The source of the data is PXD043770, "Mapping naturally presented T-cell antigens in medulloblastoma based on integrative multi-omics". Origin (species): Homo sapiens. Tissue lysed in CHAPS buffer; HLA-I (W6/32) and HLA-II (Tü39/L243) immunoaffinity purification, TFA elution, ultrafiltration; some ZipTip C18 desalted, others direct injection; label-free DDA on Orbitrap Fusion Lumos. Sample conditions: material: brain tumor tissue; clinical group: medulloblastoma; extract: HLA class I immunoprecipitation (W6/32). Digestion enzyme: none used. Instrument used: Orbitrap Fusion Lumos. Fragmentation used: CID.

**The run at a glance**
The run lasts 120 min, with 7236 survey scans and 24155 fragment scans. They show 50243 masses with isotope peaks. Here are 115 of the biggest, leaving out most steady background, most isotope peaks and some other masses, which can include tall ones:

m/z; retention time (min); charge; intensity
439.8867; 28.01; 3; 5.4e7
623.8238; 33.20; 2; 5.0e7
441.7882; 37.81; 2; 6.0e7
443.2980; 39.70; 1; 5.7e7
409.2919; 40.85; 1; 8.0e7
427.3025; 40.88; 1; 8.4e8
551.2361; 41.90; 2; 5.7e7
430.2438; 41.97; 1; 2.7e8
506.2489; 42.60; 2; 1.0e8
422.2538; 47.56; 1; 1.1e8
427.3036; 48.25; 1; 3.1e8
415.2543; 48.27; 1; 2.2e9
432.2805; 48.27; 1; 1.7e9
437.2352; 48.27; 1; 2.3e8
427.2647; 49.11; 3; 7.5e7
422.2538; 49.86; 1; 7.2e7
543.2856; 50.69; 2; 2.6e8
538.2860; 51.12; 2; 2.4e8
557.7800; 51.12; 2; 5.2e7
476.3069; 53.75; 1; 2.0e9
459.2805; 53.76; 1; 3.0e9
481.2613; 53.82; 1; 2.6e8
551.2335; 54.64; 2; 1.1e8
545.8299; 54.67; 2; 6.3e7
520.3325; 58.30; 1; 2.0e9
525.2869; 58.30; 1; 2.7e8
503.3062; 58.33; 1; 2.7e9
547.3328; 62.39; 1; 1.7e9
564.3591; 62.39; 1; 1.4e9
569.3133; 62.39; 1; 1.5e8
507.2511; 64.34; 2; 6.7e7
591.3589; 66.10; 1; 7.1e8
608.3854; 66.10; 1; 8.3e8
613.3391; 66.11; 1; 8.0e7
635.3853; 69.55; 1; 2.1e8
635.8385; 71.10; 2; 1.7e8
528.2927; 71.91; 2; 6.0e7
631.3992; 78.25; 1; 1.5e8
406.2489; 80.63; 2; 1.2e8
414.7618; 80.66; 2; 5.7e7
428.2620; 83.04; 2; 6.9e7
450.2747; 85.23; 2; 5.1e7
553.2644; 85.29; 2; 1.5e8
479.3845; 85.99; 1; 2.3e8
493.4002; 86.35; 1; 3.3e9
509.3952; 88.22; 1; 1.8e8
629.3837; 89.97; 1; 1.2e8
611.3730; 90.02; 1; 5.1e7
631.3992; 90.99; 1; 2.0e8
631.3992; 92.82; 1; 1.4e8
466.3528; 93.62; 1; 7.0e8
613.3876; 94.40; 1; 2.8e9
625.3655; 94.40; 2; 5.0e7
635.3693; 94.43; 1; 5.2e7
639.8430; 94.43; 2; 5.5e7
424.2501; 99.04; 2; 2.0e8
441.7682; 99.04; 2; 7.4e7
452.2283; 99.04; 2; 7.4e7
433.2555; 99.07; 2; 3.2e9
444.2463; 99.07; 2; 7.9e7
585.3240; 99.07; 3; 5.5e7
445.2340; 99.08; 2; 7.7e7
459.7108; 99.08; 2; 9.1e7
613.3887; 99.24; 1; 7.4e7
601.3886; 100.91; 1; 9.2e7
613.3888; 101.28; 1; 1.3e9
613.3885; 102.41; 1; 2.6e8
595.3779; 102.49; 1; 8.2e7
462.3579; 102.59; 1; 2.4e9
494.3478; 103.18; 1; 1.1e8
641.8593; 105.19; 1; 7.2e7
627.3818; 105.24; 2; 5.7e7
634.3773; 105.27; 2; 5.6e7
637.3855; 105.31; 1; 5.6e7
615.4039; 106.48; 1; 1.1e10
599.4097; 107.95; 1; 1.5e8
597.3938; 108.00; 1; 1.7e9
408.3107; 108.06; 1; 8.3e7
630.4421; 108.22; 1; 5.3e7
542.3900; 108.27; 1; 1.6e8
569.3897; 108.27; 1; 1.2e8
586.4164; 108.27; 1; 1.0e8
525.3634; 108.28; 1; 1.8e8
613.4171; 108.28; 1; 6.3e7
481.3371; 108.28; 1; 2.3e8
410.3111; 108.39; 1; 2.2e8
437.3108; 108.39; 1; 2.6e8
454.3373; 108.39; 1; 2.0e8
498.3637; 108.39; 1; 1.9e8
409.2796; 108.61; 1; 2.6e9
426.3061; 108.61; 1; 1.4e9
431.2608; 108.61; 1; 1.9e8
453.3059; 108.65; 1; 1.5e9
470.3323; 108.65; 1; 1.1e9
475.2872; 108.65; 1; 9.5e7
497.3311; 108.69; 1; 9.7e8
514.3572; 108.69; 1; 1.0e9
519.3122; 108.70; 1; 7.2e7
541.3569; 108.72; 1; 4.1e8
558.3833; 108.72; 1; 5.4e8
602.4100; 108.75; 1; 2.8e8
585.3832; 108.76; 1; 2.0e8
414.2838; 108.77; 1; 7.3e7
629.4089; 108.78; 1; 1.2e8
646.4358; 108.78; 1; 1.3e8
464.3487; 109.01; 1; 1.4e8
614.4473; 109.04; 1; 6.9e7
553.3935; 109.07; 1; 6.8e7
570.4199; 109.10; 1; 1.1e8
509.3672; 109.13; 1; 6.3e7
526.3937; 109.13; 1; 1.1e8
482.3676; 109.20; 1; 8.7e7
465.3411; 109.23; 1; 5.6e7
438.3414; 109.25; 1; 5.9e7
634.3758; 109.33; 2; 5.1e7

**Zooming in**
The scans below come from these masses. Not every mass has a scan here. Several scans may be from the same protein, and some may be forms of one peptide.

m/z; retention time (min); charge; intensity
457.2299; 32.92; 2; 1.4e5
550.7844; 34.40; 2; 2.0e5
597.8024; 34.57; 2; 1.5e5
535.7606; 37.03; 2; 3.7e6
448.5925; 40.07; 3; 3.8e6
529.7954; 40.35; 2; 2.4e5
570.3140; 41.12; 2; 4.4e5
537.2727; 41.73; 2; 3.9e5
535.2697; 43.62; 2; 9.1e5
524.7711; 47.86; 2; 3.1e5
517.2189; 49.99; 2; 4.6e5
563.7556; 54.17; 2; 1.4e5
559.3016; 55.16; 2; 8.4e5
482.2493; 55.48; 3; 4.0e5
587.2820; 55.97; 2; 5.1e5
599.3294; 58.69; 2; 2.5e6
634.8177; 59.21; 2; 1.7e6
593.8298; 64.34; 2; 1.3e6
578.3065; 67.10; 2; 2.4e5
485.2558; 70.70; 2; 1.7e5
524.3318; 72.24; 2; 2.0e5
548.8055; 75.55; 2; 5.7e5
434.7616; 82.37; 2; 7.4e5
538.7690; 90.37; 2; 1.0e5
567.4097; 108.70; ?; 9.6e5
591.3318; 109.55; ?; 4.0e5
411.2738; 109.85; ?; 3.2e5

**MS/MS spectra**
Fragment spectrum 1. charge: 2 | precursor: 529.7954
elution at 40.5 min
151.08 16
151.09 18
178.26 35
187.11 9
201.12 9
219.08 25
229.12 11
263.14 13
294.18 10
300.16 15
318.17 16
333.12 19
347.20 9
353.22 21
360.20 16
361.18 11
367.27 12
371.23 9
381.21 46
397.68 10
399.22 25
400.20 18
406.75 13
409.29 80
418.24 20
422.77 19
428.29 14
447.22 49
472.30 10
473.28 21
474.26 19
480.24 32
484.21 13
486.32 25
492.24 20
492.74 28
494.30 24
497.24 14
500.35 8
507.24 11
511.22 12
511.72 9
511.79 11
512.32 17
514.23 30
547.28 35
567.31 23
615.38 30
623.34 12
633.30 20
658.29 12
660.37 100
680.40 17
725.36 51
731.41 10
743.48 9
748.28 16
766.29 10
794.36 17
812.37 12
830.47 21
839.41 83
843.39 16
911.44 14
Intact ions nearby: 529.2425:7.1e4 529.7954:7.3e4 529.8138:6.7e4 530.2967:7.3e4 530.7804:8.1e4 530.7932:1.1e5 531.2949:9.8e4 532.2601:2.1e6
Explained peaks: 347.20 (y3), 418.24 (y4), 547.28 (y5), 660.37 (y6), 830.47 (y8), 229.12 (b2), 300.16 (b3), 399.22 (b4), 381.21 (b4-H2O), 494.30 (b5-H2O), 623.34 (b6-H2O), 201.12 (a2)
Peptide call: EVAVLEATAR - secure, 99%
Protein: Harmonin-binding protein USHBP1 (USHBP1, Q8N6Y0)

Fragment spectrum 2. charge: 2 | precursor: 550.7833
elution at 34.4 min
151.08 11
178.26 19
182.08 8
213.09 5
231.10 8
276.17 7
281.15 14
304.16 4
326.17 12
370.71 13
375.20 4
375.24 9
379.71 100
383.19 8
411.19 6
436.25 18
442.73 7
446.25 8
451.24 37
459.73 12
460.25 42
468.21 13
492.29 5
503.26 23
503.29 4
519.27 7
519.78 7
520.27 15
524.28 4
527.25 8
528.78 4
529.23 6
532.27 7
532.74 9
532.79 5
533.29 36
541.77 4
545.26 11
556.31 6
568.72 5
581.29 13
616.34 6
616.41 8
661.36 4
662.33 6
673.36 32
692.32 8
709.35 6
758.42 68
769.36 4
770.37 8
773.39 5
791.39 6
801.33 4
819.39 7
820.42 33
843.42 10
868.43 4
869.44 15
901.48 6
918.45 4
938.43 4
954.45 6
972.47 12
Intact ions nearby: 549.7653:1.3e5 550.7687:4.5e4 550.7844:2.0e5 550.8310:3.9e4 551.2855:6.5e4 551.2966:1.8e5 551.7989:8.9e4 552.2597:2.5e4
Explained peaks: 182.08 (y1), 281.15 (y2), 556.31 (y4), 843.42 (y7), 972.47 (y8), 545.26 (b5), 692.32 (b6), 820.42 (b7), 460.25 (b8^2), 954.45 (y8-H2O), 527.25 (b5-H2O), 901.48 (b8-H2O), 451.24 (b8-H2O^2), 375.24 (int FKV)
Peptide call: KETADFKVY - secure, 99%
Protein: Filamin-A (FLNA, P21333)

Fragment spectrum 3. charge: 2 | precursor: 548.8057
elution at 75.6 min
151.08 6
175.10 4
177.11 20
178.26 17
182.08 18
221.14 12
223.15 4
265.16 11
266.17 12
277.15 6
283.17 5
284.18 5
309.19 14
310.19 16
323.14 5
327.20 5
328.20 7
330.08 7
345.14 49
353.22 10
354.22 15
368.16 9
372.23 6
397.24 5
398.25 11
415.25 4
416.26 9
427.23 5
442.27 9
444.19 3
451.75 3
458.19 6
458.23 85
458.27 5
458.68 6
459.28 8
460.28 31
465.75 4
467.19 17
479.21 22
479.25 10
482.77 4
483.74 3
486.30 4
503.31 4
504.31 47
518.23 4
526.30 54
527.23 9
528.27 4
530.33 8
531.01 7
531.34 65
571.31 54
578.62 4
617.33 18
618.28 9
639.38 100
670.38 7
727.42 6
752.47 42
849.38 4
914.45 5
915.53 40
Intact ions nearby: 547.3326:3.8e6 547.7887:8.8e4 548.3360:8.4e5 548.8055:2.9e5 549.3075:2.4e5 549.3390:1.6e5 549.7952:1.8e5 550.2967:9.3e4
Explained peaks: 182.08 (y1), 345.14 (y2), 458.23 (y3), 571.31 (y4), 670.38 (y5), 427.23 (b4), 526.30 (b5), 639.38 (b6), 752.47 (b7), 915.53 (b8), 277.15 (int LY), 327.20 (int VQV)
Peptide call: AQVQVLLYY - secure, 99%
Protein: Active breakpoint cluster region-related protein (ABR, Q12979)

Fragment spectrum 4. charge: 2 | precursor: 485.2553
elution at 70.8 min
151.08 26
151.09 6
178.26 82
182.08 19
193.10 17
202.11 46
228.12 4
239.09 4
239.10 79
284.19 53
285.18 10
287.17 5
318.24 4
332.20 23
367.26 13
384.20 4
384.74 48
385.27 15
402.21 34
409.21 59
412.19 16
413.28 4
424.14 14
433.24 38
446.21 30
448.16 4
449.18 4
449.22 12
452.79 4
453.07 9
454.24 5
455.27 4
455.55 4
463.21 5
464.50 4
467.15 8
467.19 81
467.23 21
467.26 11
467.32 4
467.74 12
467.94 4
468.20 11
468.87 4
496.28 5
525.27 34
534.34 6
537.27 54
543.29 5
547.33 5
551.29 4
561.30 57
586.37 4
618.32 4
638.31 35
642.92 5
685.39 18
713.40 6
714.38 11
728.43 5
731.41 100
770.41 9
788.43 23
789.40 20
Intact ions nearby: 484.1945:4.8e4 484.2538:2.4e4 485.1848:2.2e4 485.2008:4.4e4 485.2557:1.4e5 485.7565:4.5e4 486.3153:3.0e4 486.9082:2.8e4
Explained peaks: 182.08 (y1), 239.10 (y2), 409.21 (y4), 537.27 (y5), 638.31 (y6), 332.20 (b3), 433.24 (b4), 561.30 (b5), 618.32 (b6), 731.41 (b7), 788.43 (b8), 543.29 (b5-H2O), 713.40 (b7-H2O), 714.38 (b7-NH3), 770.41 (b8-H2O)
Peptide call: ALFTQGLGY - secure, 99%
Protein: Fanconi anemia group C protein (FANCC, Q00597)

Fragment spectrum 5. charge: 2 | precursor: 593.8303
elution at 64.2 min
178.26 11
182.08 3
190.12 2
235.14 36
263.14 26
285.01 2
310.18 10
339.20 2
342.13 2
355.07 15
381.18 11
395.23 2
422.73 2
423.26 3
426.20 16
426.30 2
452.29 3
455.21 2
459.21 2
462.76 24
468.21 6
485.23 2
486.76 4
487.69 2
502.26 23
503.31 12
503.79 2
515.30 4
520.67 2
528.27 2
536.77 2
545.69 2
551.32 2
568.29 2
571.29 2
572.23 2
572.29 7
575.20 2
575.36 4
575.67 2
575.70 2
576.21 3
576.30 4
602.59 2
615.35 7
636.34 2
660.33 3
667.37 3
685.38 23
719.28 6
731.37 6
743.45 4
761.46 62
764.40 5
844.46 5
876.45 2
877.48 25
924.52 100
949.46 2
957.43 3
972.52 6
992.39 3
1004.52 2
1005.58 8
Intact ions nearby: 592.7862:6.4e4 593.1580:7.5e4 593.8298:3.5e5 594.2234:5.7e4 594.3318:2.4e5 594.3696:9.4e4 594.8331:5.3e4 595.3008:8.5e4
Explained peaks: 182.08 (y1), 310.18 (y2), 423.26 (y3), 551.32 (y4), 761.46 (y6), 924.52 (y7), 462.76 (y7^2), 263.14 (b2), 426.20 (b3), 636.34 (b5), 764.40 (b6), 877.48 (b7), 1005.58 (b8), 503.79 (y8-NH3^2), 235.14 (a2), 339.20 (int PLQ), 452.29 (int PLQL)
Peptide call: YVYPLQLKY - secure, 99%
Protein: Dedicator of cytokinesis protein 11 (DOCK11, Q5JSL3)

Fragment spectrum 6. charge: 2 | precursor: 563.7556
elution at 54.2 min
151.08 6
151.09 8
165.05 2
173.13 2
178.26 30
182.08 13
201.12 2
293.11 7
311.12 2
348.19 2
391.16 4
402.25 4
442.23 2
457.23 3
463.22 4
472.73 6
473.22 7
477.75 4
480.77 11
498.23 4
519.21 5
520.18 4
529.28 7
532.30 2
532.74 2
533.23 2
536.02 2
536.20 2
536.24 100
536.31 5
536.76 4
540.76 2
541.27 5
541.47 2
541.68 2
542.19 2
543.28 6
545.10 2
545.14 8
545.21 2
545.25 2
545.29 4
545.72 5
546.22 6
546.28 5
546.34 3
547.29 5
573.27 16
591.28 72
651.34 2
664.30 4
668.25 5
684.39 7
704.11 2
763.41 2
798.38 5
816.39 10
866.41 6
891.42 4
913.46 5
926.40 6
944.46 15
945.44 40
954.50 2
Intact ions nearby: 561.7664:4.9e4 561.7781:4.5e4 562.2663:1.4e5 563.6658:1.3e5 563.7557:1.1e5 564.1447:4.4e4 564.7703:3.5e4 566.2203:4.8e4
Explained peaks: 182.08 (y1), 311.12 (y2), 536.24 (y4), 664.30 (y5), 926.40 (y7), 201.12 (b2), 348.19 (b3), 463.22 (b4), 591.28 (b5), 816.39 (b7), 945.44 (b8), 293.11 (y2-H2O), 519.21 (y4-NH3), 573.27 (b5-H2O), 798.38 (b7-H2O), 173.13 (a2), 391.16 (int FDQ)
Peptide call: TVFDQPQEY - secure, 99%
Protein: DnaJ homolog subfamily A member 3, mitochondrial (DNAJA3, Q96EY1)

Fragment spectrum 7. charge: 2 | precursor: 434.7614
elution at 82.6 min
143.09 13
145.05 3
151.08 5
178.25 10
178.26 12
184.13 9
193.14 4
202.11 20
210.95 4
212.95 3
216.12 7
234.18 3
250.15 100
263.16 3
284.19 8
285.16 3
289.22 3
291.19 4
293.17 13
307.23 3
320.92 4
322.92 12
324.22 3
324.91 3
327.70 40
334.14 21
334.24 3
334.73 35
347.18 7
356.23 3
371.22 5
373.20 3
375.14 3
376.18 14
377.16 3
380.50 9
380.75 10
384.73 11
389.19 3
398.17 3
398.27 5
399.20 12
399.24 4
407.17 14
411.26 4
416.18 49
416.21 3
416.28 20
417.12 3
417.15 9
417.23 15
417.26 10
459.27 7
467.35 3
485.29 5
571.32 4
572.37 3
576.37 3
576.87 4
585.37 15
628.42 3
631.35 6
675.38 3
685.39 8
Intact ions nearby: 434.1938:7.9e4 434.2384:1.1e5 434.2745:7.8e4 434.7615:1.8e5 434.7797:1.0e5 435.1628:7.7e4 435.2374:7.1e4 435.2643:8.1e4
Explained peaks: nothing assigned
Peptide call: no reliable match

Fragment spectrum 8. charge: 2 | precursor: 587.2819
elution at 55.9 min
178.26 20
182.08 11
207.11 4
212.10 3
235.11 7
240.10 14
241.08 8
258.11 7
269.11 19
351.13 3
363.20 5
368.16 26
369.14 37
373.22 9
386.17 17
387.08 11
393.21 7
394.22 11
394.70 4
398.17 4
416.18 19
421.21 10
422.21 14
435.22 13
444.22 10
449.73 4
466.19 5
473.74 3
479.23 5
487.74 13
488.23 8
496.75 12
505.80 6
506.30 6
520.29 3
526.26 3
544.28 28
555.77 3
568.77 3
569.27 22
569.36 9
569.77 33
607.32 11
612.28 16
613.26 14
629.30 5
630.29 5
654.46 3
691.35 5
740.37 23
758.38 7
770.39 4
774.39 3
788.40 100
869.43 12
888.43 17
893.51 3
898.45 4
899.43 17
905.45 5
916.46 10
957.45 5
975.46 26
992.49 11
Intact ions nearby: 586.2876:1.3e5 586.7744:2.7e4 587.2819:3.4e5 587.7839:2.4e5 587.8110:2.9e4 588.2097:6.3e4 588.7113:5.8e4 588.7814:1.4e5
Explained peaks: 182.08 (y1), 269.11 (y2), 416.18 (y3), 544.28 (y4), 691.35 (y5), 788.40 (y6), 394.70 (y6^2), 916.46 (y7), 258.11 (b2), 386.17 (b3), 630.29 (b5), 758.38 (b6), 905.45 (b7), 992.49 (b8), 496.75 (b8^2), 398.17 (y3-H2O), 526.26 (y4-H2O), 770.39 (y6-H2O), 898.45 (y7-H2O), 899.43 (y7-NH3), 449.73 (y7-H2O^2), 240.10 (b2-H2O), 241.08 (b2-NH3), 368.16 (b3-H2O), 369.14 (b3-NH3), 466.19 (b4-NH3), 612.28 (b5-H2O), 613.26 (b5-NH3), 740.37 (b6-H2O), 888.43 (b7-NH3), 444.22 (b7-H2O^2), 975.46 (b8-NH3), 487.74 (b8-H2O^2), 488.23 (b8-NH3^2), 207.11 (int FS-CO), 235.11 (int FS), 363.20 (int KFS), 373.22 (int PFK), 520.29 (int PFKF), 607.32 (int PFKFS)
Peptide call: QEQPFKFSY - secure, 99%
Protein: ETS translocation variant 1 (ETV1, P50549)

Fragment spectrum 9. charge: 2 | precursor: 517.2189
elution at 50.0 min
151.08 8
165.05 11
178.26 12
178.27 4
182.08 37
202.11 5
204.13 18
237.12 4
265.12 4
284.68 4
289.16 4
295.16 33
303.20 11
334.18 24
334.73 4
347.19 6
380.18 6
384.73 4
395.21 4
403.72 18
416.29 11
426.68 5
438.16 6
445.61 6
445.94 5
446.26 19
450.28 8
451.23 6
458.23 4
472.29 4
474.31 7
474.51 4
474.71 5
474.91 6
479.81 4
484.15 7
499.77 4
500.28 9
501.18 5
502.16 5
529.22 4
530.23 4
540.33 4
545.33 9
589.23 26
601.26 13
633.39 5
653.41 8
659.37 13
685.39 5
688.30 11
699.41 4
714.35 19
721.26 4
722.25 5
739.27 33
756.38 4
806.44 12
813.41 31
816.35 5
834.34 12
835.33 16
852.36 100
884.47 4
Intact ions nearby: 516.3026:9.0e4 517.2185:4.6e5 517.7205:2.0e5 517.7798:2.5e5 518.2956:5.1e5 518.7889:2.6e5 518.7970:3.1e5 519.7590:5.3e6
Explained peaks: 182.08 (y1), 295.16 (y2), 458.23 (y3), 739.27 (b7), 852.36 (b8), 501.18 (b5-H2O), 502.16 (b5-NH3), 721.26 (b7-H2O), 722.25 (b7-NH3), 834.34 (b8-H2O), 835.33 (b8-NH3), 334.18 (int GYL)
Peptide call: AM(+15.99)NGEGYLY - probable, 90%
Protein: Fibroblast growth factor 14 (FGF14, Q92915) (or a close relative)
Apparently also in the isolation window: EVFNELVGK (2+, m/z 517.78): 204.13 (y2), 303.20 (y3), 416.29 (y4), 545.33 (y5), 659.37 (y6), 806.44 (y7)

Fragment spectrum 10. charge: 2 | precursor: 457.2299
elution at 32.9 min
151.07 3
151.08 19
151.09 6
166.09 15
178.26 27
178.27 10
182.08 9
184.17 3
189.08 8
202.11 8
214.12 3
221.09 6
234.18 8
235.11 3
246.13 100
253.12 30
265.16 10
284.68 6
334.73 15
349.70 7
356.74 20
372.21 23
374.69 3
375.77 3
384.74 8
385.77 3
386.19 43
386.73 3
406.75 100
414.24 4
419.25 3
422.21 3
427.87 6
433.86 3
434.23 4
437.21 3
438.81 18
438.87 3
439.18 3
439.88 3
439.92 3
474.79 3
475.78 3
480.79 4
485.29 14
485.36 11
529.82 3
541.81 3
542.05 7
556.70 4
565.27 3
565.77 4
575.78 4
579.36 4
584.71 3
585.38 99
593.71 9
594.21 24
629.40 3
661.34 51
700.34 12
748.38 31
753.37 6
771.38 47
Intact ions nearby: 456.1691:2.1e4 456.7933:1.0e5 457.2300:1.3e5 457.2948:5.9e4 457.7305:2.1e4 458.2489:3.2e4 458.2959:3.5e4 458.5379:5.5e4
Explained peaks: 166.09 (y1), 253.12 (y2), 700.34 (y6), 771.38 (y7), 386.19 (y7^2), 214.12 (b3), 661.34 (b7), 374.69 (b8^2), 235.11 (y2-H2O), 753.37 (y7-H2O)
Peptide call: AAAGRAYSF - secure, 99%
Protein: Ras-related protein Rab-21 (RAB21, Q9UL25)

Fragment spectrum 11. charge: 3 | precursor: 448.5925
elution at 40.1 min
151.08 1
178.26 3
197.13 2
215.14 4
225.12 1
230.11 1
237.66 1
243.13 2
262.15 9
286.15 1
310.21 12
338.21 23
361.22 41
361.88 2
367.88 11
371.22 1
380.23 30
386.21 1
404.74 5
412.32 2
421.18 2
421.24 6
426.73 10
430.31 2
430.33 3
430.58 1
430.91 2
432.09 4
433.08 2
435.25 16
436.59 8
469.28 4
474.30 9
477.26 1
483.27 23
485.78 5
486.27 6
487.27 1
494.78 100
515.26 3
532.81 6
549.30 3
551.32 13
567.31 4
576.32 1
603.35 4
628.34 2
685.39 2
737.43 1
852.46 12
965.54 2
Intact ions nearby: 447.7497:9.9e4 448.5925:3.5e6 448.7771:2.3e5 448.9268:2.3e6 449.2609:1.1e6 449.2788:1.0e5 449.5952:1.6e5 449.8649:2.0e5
Explained peaks: 262.15 (y2), 361.22 (y3), 474.30 (y4), 237.66 (y4^2), 603.35 (y5), 380.23 (y6^2), 494.78 (y8^2), 551.32 (y9^2), 367.88 (y9^3), 243.13 (b2), 371.22 (b6^2), 435.25 (y7-H2O^2), 485.78 (y8-H2O^2), 486.27 (y8-NH3^2), 225.12 (b2-H2O), 338.21 (b3-H2O), 567.31 (b5-H2O), 852.46 (b7-H2O), 426.73 (b7-H2O^2), 965.54 (b8-H2O), 483.27 (b8-H2O^2), 532.81 (b9-H2O^2), 576.32 (b10-H2O^2), 215.14 (a2), 230.11 (int TQ), 286.15 (int RE), 386.21 (int TQR), 515.26 (int TQRE)
Peptide call: ELITQRELVSR - secure, 99%
Protein: Prohibitin 1 (PHB1, P35232)

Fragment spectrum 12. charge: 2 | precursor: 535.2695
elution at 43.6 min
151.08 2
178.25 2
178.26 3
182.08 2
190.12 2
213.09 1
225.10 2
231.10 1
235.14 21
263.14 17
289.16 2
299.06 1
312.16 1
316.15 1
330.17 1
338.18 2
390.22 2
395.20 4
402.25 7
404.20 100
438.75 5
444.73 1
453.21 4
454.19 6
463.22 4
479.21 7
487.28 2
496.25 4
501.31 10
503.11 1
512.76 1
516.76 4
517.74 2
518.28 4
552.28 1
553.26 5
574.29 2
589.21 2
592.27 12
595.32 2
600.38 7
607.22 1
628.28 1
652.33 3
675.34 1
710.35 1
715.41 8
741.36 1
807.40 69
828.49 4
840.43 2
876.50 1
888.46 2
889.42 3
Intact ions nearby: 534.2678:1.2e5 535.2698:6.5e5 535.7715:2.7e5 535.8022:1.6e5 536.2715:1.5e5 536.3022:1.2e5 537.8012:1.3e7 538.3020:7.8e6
Explained peaks: 182.08 (y1), 338.18 (y2), 395.20 (y3), 496.25 (y4), 595.32 (y5), 710.35 (y6), 807.40 (y7), 404.20 (y7^2), 263.14 (b2), 574.29 (b5), 675.34 (b6), 888.46 (b8), 444.73 (b8^2), 289.16 (y5-H2O^2), 235.14 (a2), 213.09 (int PD), 312.16 (int VPD), 316.15 (int DVT)
Peptide call: YVPDVTGRY - secure, 99%
Protein: Filamin-A (FLNA, P21333)

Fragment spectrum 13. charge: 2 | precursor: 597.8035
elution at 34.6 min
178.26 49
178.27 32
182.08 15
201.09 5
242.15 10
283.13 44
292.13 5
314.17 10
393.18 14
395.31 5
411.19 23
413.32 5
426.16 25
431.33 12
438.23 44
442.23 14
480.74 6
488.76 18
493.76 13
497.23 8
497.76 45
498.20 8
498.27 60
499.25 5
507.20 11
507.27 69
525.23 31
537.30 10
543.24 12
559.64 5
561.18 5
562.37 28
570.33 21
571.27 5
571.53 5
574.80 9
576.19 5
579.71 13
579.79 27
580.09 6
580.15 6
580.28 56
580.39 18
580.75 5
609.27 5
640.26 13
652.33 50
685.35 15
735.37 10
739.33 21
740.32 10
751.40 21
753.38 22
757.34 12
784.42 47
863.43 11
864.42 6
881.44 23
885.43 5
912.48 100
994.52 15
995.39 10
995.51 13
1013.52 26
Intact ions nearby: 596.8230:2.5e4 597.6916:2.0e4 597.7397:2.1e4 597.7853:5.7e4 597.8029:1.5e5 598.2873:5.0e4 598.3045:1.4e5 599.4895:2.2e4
Explained peaks: 182.08 (y1), 283.13 (y2), 411.19 (y3), 753.38 (y6), 881.44 (y7), 994.52 (y8), 497.76 (y8^2), 201.09 (b2), 314.17 (b3), 442.23 (b4), 570.33 (b5), 685.35 (b6), 784.42 (b7), 912.48 (b8), 1013.52 (b9), 507.27 (b9^2), 393.18 (y3-H2O), 735.37 (y6-H2O), 863.43 (y7-H2O), 864.42 (y7-NH3), 488.76 (y8-H2O^2), 995.51 (b9-H2O), 498.27 (b9-H2O^2), 242.15 (int IQ)
Peptide call: AEIQKDVQTY - secure, 99%
Protein: Arsenite methyltransferase (AS3MT, Q9HBK9)
Apparently also in the isolation window: EENAVDVKQY (2+, m/z 597.78): 438.23 (y3), 537.30 (y4), 543.24 (b5), 652.33 (y5), 751.40 (y6), 757.34 (b7), 885.43 (b8)

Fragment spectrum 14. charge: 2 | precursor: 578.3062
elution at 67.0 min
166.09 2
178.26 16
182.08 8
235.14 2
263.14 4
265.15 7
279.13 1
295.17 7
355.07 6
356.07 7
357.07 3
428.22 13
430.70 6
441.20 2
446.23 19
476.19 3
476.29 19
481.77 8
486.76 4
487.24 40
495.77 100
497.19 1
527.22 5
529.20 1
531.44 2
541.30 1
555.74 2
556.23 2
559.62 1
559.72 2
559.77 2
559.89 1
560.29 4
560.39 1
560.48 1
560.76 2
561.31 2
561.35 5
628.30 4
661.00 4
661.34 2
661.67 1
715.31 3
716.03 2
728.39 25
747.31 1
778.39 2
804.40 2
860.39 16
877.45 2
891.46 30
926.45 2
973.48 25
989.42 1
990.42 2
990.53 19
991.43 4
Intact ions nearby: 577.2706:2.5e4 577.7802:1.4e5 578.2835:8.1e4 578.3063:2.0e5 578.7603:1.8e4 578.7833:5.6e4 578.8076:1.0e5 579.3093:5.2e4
Explained peaks: 166.09 (y1), 265.15 (y2), 428.22 (y3), 541.30 (y4), 728.39 (b6), 891.46 (b7), 446.23 (b7^2), 990.53 (b8), 495.77 (b8^2), 486.76 (b8-H2O^2), 235.14 (int YV-CO), 263.14 (int YV)
Peptide call: RESELIYVF - secure, 99%
Protein: MICAL-like protein 1 (MICALL1, Q8N3F8)

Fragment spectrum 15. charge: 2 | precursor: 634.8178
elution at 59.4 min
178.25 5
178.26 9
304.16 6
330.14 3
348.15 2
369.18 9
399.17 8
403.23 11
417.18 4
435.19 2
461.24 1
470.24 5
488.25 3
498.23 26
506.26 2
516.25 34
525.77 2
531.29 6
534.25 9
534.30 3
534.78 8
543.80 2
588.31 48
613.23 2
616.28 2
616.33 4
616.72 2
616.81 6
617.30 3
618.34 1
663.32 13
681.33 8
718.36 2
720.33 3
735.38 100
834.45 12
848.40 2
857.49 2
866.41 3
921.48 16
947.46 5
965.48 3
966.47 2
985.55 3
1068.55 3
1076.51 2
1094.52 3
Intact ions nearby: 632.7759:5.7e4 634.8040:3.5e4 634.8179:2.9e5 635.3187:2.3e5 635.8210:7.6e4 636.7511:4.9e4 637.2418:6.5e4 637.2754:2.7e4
Explained peaks: 304.16 (y2), 403.23 (y3), 531.29 (y4), 588.31 (y5), 735.38 (y6), 834.45 (y7), 921.48 (y8), 461.24 (y8^2), 1068.55 (y9), 534.78 (y9^2), 348.15 (b3), 435.19 (b4), 534.25 (b5), 681.33 (b6), 866.41 (b8), 965.48 (b9), 1094.52 (b10), 718.36 (y6-NH3), 525.77 (y9-H2O^2), 330.14 (b3-H2O), 417.18 (b4-H2O), 516.25 (b5-H2O), 663.32 (b6-H2O), 720.33 (b7-H2O), 848.40 (b8-H2O), 947.46 (b9-H2O), 1076.51 (b10-H2O), 506.26 (a5)
Peptide call: EAFSVFGQVER - secure, 99%
Protein: Non-POU domain-containing octamer-binding protein (NONO, Q15233)

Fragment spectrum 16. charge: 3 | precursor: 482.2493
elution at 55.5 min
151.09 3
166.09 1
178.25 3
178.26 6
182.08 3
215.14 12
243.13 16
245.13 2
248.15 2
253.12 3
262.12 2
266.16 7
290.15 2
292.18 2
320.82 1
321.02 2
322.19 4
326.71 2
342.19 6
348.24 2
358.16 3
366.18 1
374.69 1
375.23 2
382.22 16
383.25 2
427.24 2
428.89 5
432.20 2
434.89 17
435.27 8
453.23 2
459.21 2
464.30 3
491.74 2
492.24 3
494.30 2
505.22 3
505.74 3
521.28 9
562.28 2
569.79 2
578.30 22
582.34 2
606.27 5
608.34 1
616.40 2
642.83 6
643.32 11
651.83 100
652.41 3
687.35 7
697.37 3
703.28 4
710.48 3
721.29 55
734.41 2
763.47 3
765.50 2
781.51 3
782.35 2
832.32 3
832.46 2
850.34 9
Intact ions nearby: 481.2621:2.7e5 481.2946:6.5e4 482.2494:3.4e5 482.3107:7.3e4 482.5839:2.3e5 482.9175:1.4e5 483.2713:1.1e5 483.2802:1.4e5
Explained peaks: 322.19 (y2), 435.27 (y3), 582.34 (y4), 697.37 (y5), 427.24 (y6^2), 521.28 (y8^2), 578.30 (y9^2), 651.83 (y10^2), 434.89 (y10^3), 687.35 (y11^2), 290.15 (b3), 374.69 (b7^2), 432.20 (b8^2), 505.74 (b9^2), 562.28 (b10^2), 569.79 (y9-NH3^2), 642.83 (y10-H2O^2), 643.32 (y10-NH3^2), 366.18 (b7-NH3^2), 262.12 (int FN)
Peptide call: AAFNSTRDFLFR - secure, 99%
Protein: Zinc finger protein ZIC 1 (ZIC1, Q15915)

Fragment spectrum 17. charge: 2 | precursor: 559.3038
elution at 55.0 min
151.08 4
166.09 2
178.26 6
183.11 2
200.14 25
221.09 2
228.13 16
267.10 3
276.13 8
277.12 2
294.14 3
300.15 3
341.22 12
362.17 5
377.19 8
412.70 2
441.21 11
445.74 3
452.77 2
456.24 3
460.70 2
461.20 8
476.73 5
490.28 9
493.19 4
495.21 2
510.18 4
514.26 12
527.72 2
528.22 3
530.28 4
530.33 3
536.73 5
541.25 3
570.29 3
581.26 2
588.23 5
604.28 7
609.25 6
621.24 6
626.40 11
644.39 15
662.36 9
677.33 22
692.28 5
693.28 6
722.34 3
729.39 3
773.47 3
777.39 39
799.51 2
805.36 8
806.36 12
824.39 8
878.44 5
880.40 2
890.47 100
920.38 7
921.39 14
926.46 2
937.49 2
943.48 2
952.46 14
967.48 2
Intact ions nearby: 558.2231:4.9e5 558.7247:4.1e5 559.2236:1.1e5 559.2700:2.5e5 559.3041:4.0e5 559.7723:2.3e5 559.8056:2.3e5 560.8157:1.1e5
Explained peaks: 662.36 (y5), 777.39 (y6), 890.47 (y7), 445.74 (y7^2), 228.13 (b2), 341.22 (b3), 456.24 (b4), 570.29 (b5), 943.48 (b8), 926.46 (b8-NH3), 200.14 (a2)
Peptide call: NIIDNPYLR - secure, 99%
Protein: Transcription initiation factor TFIID subunit 8 (TAF8, Q7Z7C8)

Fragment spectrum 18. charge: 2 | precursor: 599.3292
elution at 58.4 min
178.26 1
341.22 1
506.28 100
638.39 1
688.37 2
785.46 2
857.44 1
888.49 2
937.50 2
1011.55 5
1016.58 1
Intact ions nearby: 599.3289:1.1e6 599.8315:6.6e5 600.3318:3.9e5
Explained peaks: 937.50 (y8), 688.37 (b6), 888.49 (b8), 1016.58 (b9)
Peptide call: IFAQEVSLKY - probable, 90%
Protein: PI-PLC X domain-containing protein 3 (PLCXD3, Q63HM9)
Apparently also in the isolation window: SVPEFPLSPPK (2+, m/z 599.33): 341.22 (y3), 638.39 (y6), 785.46 (y7), 857.44 (b8), 1011.55 (y9)

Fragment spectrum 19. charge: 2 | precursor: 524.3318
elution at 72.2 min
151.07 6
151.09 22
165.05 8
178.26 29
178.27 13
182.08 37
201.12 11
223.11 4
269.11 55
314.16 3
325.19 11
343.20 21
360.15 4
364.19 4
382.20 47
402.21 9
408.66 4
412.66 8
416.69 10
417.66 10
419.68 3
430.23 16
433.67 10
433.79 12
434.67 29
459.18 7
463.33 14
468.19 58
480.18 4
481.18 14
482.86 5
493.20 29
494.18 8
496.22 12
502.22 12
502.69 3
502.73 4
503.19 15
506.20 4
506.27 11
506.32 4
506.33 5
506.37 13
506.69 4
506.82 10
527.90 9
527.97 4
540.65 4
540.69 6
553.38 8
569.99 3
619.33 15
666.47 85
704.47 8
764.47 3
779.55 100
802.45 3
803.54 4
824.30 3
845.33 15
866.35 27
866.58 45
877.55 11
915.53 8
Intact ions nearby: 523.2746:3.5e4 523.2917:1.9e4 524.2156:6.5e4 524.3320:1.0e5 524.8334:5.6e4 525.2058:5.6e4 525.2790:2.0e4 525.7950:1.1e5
Explained peaks: 182.08 (y1), 269.11 (y2), 382.20 (y3), 764.47 (y6), 877.55 (y7), 553.38 (b5), 666.47 (b6), 779.55 (b7), 866.58 (b8), 433.79 (b8^2), 364.19 (y3-H2O), 201.12 (int LS)
Peptide call: VALRLLLSY - secure, 99%
Protein: Palmitoyl thioesterase CPT1C (CPT1C, Q8TCG5)
Apparently also in the isolation window: NEVFLAKLI (2+, m/z 523.82): 704.47 (y6), 802.45 (b7), 803.54 (y7), 915.53 (b8)

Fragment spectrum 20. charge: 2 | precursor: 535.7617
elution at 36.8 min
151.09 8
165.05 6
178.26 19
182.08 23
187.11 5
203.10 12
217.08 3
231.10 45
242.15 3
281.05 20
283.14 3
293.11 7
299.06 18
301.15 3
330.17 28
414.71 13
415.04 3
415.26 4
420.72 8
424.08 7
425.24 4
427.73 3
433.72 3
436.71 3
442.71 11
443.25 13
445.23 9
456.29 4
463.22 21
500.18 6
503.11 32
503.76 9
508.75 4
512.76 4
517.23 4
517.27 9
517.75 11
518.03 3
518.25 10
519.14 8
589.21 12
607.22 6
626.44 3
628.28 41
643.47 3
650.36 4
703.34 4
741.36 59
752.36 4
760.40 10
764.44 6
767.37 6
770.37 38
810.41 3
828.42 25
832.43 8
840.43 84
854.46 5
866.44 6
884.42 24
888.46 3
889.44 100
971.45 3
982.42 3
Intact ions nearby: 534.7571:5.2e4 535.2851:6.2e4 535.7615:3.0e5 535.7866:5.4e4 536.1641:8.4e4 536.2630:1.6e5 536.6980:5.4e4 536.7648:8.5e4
Explained peaks: 182.08 (y1), 500.18 (y4), 628.28 (y5), 741.36 (y6), 840.43 (y7), 420.72 (y7^2), 231.10 (b2), 330.17 (b3), 443.25 (b4), 832.43 (b7), 889.44 (b8), 445.23 (b8^2), 425.24 (b4-H2O), 436.71 (b8-NH3^2), 203.10 (a2), 415.26 (a4), 503.76 (precursor-CH4SO^2)
Peptide call: TEVLKNM(+15.99)GY - secure, 98%
Protein: Charged multivesicular body protein 4b (CHMP4B, Q9H444)
Apparently also in the isolation window: VSNPKSFEY (2+, m/z 535.76): 187.11 (b2), 301.15 (b3), 760.40 (b7), 770.37 (y6), 884.42 (y7), 971.45 (y8)

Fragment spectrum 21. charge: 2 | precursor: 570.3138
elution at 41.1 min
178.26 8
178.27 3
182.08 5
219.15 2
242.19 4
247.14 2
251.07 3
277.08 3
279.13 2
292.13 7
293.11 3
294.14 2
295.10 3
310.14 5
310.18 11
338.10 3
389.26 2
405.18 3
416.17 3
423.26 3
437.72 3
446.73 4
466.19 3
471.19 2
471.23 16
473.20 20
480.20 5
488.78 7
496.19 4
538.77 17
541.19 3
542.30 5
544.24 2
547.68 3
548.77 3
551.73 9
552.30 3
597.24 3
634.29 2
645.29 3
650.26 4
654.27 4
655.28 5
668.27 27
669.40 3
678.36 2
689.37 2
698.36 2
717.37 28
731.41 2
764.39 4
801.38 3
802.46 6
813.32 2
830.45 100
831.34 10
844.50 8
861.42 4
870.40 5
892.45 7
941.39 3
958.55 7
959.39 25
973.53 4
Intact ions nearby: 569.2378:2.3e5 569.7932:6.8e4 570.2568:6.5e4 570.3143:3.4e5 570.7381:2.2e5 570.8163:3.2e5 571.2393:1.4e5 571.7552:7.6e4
Explained peaks: 182.08 (y1), 310.18 (y2), 423.26 (y3), 669.40 (y5), 471.23 (b4), 717.37 (b6), 830.45 (b7), 958.55 (b8), 689.37 (a6), 802.46 (a7), 389.26 (int FLK)
Peptide call: RNAEVFLKY - probable, 95%
Protein: Kalirin (KALRN, O60229)
Apparently also in the isolation window: YM(+15.99)GQTAYQY (2+, m/z 570.74): 310.14 (y2), 473.20 (y3), 496.19 (b4), 544.24 (y4), 597.24 (b5), 645.29 (y5), 668.27 (b6), 831.34 (b7), 959.39 (b8)

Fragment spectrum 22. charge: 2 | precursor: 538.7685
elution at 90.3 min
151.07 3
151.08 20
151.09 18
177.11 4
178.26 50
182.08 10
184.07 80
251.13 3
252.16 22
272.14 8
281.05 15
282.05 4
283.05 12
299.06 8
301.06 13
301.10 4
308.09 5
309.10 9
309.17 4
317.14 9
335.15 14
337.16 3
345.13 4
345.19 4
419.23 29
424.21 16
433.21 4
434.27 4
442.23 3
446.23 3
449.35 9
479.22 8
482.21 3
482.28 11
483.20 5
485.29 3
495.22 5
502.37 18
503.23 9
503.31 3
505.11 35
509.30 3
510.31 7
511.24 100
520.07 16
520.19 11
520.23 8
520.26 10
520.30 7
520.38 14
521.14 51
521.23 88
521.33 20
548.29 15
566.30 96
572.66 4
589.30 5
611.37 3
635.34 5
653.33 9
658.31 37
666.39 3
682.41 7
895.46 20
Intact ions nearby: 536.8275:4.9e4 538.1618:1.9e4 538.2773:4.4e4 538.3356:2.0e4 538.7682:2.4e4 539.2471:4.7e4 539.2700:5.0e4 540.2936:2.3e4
Explained peaks: 182.08 (y1), 424.21 (y3), 511.24 (y4), 658.31 (y5), 419.23 (b4), 566.30 (b5), 653.33 (b6), 895.46 (b8), 548.29 (b5-H2O)
Peptide call: GTLFFSLEY - secure, 99%
Protein: Synaptotagmin-4 (SYT4, Q9H2B2)

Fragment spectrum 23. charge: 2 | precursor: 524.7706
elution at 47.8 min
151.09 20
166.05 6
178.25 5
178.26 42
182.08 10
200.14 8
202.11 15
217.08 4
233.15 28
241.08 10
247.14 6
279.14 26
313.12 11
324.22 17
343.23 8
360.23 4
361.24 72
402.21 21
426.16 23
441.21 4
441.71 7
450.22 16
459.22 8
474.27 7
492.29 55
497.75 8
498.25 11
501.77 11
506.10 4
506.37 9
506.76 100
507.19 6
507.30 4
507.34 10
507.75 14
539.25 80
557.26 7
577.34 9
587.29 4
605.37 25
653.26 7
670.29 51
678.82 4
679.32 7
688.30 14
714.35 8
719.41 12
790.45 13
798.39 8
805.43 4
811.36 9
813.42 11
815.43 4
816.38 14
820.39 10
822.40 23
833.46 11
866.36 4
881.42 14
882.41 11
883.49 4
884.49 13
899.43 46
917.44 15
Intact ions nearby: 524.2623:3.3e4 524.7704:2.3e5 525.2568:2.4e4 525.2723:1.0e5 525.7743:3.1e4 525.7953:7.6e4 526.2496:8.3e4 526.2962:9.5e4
Explained peaks: 233.15 (y2), 361.24 (y3), 492.29 (y4), 605.37 (y5), 719.41 (y6), 790.45 (y7), 557.26 (b5), 688.30 (b6), 917.44 (b8), 459.22 (b8^2), 343.23 (y3-H2O), 474.27 (y4-H2O), 241.08 (b2-H2O), 426.16 (b4-H2O), 539.25 (b5-H2O), 670.29 (b6-H2O), 798.39 (b7-H2O), 899.43 (b8-H2O), 450.22 (b8-H2O^2)
Peptide call: EEANLMKTL - secure, 99%
Protein: Tyrosine-protein kinase Lyn (LYN, P07948)

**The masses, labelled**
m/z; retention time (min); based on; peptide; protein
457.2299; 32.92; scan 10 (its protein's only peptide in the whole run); AAAGRAYSF; RAB21 (rests on one peptide)
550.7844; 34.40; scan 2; KETADFKVY; FLNA
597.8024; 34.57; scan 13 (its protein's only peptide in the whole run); AEIQKDVQTY; AS3MT (rests on one peptide)
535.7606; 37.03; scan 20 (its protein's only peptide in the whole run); TEVLKNM(+15.99)GY; CHMP4B (rests on one peptide)
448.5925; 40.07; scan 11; ELITQRELVSR; PHB1
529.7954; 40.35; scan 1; EVAVLEATAR; USHBP1
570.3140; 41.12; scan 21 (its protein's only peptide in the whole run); RNAEVFLKY; KALRN (rests on one peptide)
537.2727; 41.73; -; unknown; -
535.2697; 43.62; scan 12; YVPDVTGRY; FLNA
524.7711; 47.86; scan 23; EEANLMKTL; LYN
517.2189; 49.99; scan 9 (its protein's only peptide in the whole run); AM(+15.99)NGEGYLY; FGF14 (or a close relative) (rests on one peptide)
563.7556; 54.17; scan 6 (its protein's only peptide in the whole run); TVFDQPQEY; DNAJA3 (rests on one peptide)
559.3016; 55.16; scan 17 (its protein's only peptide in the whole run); NIIDNPYLR; TAF8 (rests on one peptide)
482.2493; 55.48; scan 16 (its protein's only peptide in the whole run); AAFNSTRDFLFR; ZIC1 (rests on one peptide)
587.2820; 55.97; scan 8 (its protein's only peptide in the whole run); QEQPFKFSY; ETV1 (rests on one peptide)
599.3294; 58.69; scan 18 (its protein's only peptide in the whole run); IFAQEVSLKY; PLCXD3 (rests on one peptide)
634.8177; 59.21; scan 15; EAFSVFGQVER; NONO
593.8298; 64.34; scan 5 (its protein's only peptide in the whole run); YVYPLQLKY; DOCK11 (rests on one peptide)
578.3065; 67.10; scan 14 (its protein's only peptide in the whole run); RESELIYVF; MICALL1 (rests on one peptide)
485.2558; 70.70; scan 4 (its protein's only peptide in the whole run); ALFTQGLGY; FANCC (rests on one peptide)
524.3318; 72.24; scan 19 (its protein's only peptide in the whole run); VALRLLLSY; CPT1C (rests on one peptide)
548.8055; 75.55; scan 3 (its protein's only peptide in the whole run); AQVQVLLYY; ABR (rests on one peptide)
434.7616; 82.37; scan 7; unknown; -
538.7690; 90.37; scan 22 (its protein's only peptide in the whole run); GTLFFSLEY; SYT4 (rests on one peptide)
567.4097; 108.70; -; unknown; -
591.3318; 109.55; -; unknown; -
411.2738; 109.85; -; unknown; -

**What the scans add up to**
- Scans 2 and 12: 2 peptides of Filamin-A (FLNA, P21333). These scans cover residues 498-506 and 1608-1616 of its 2647 residues.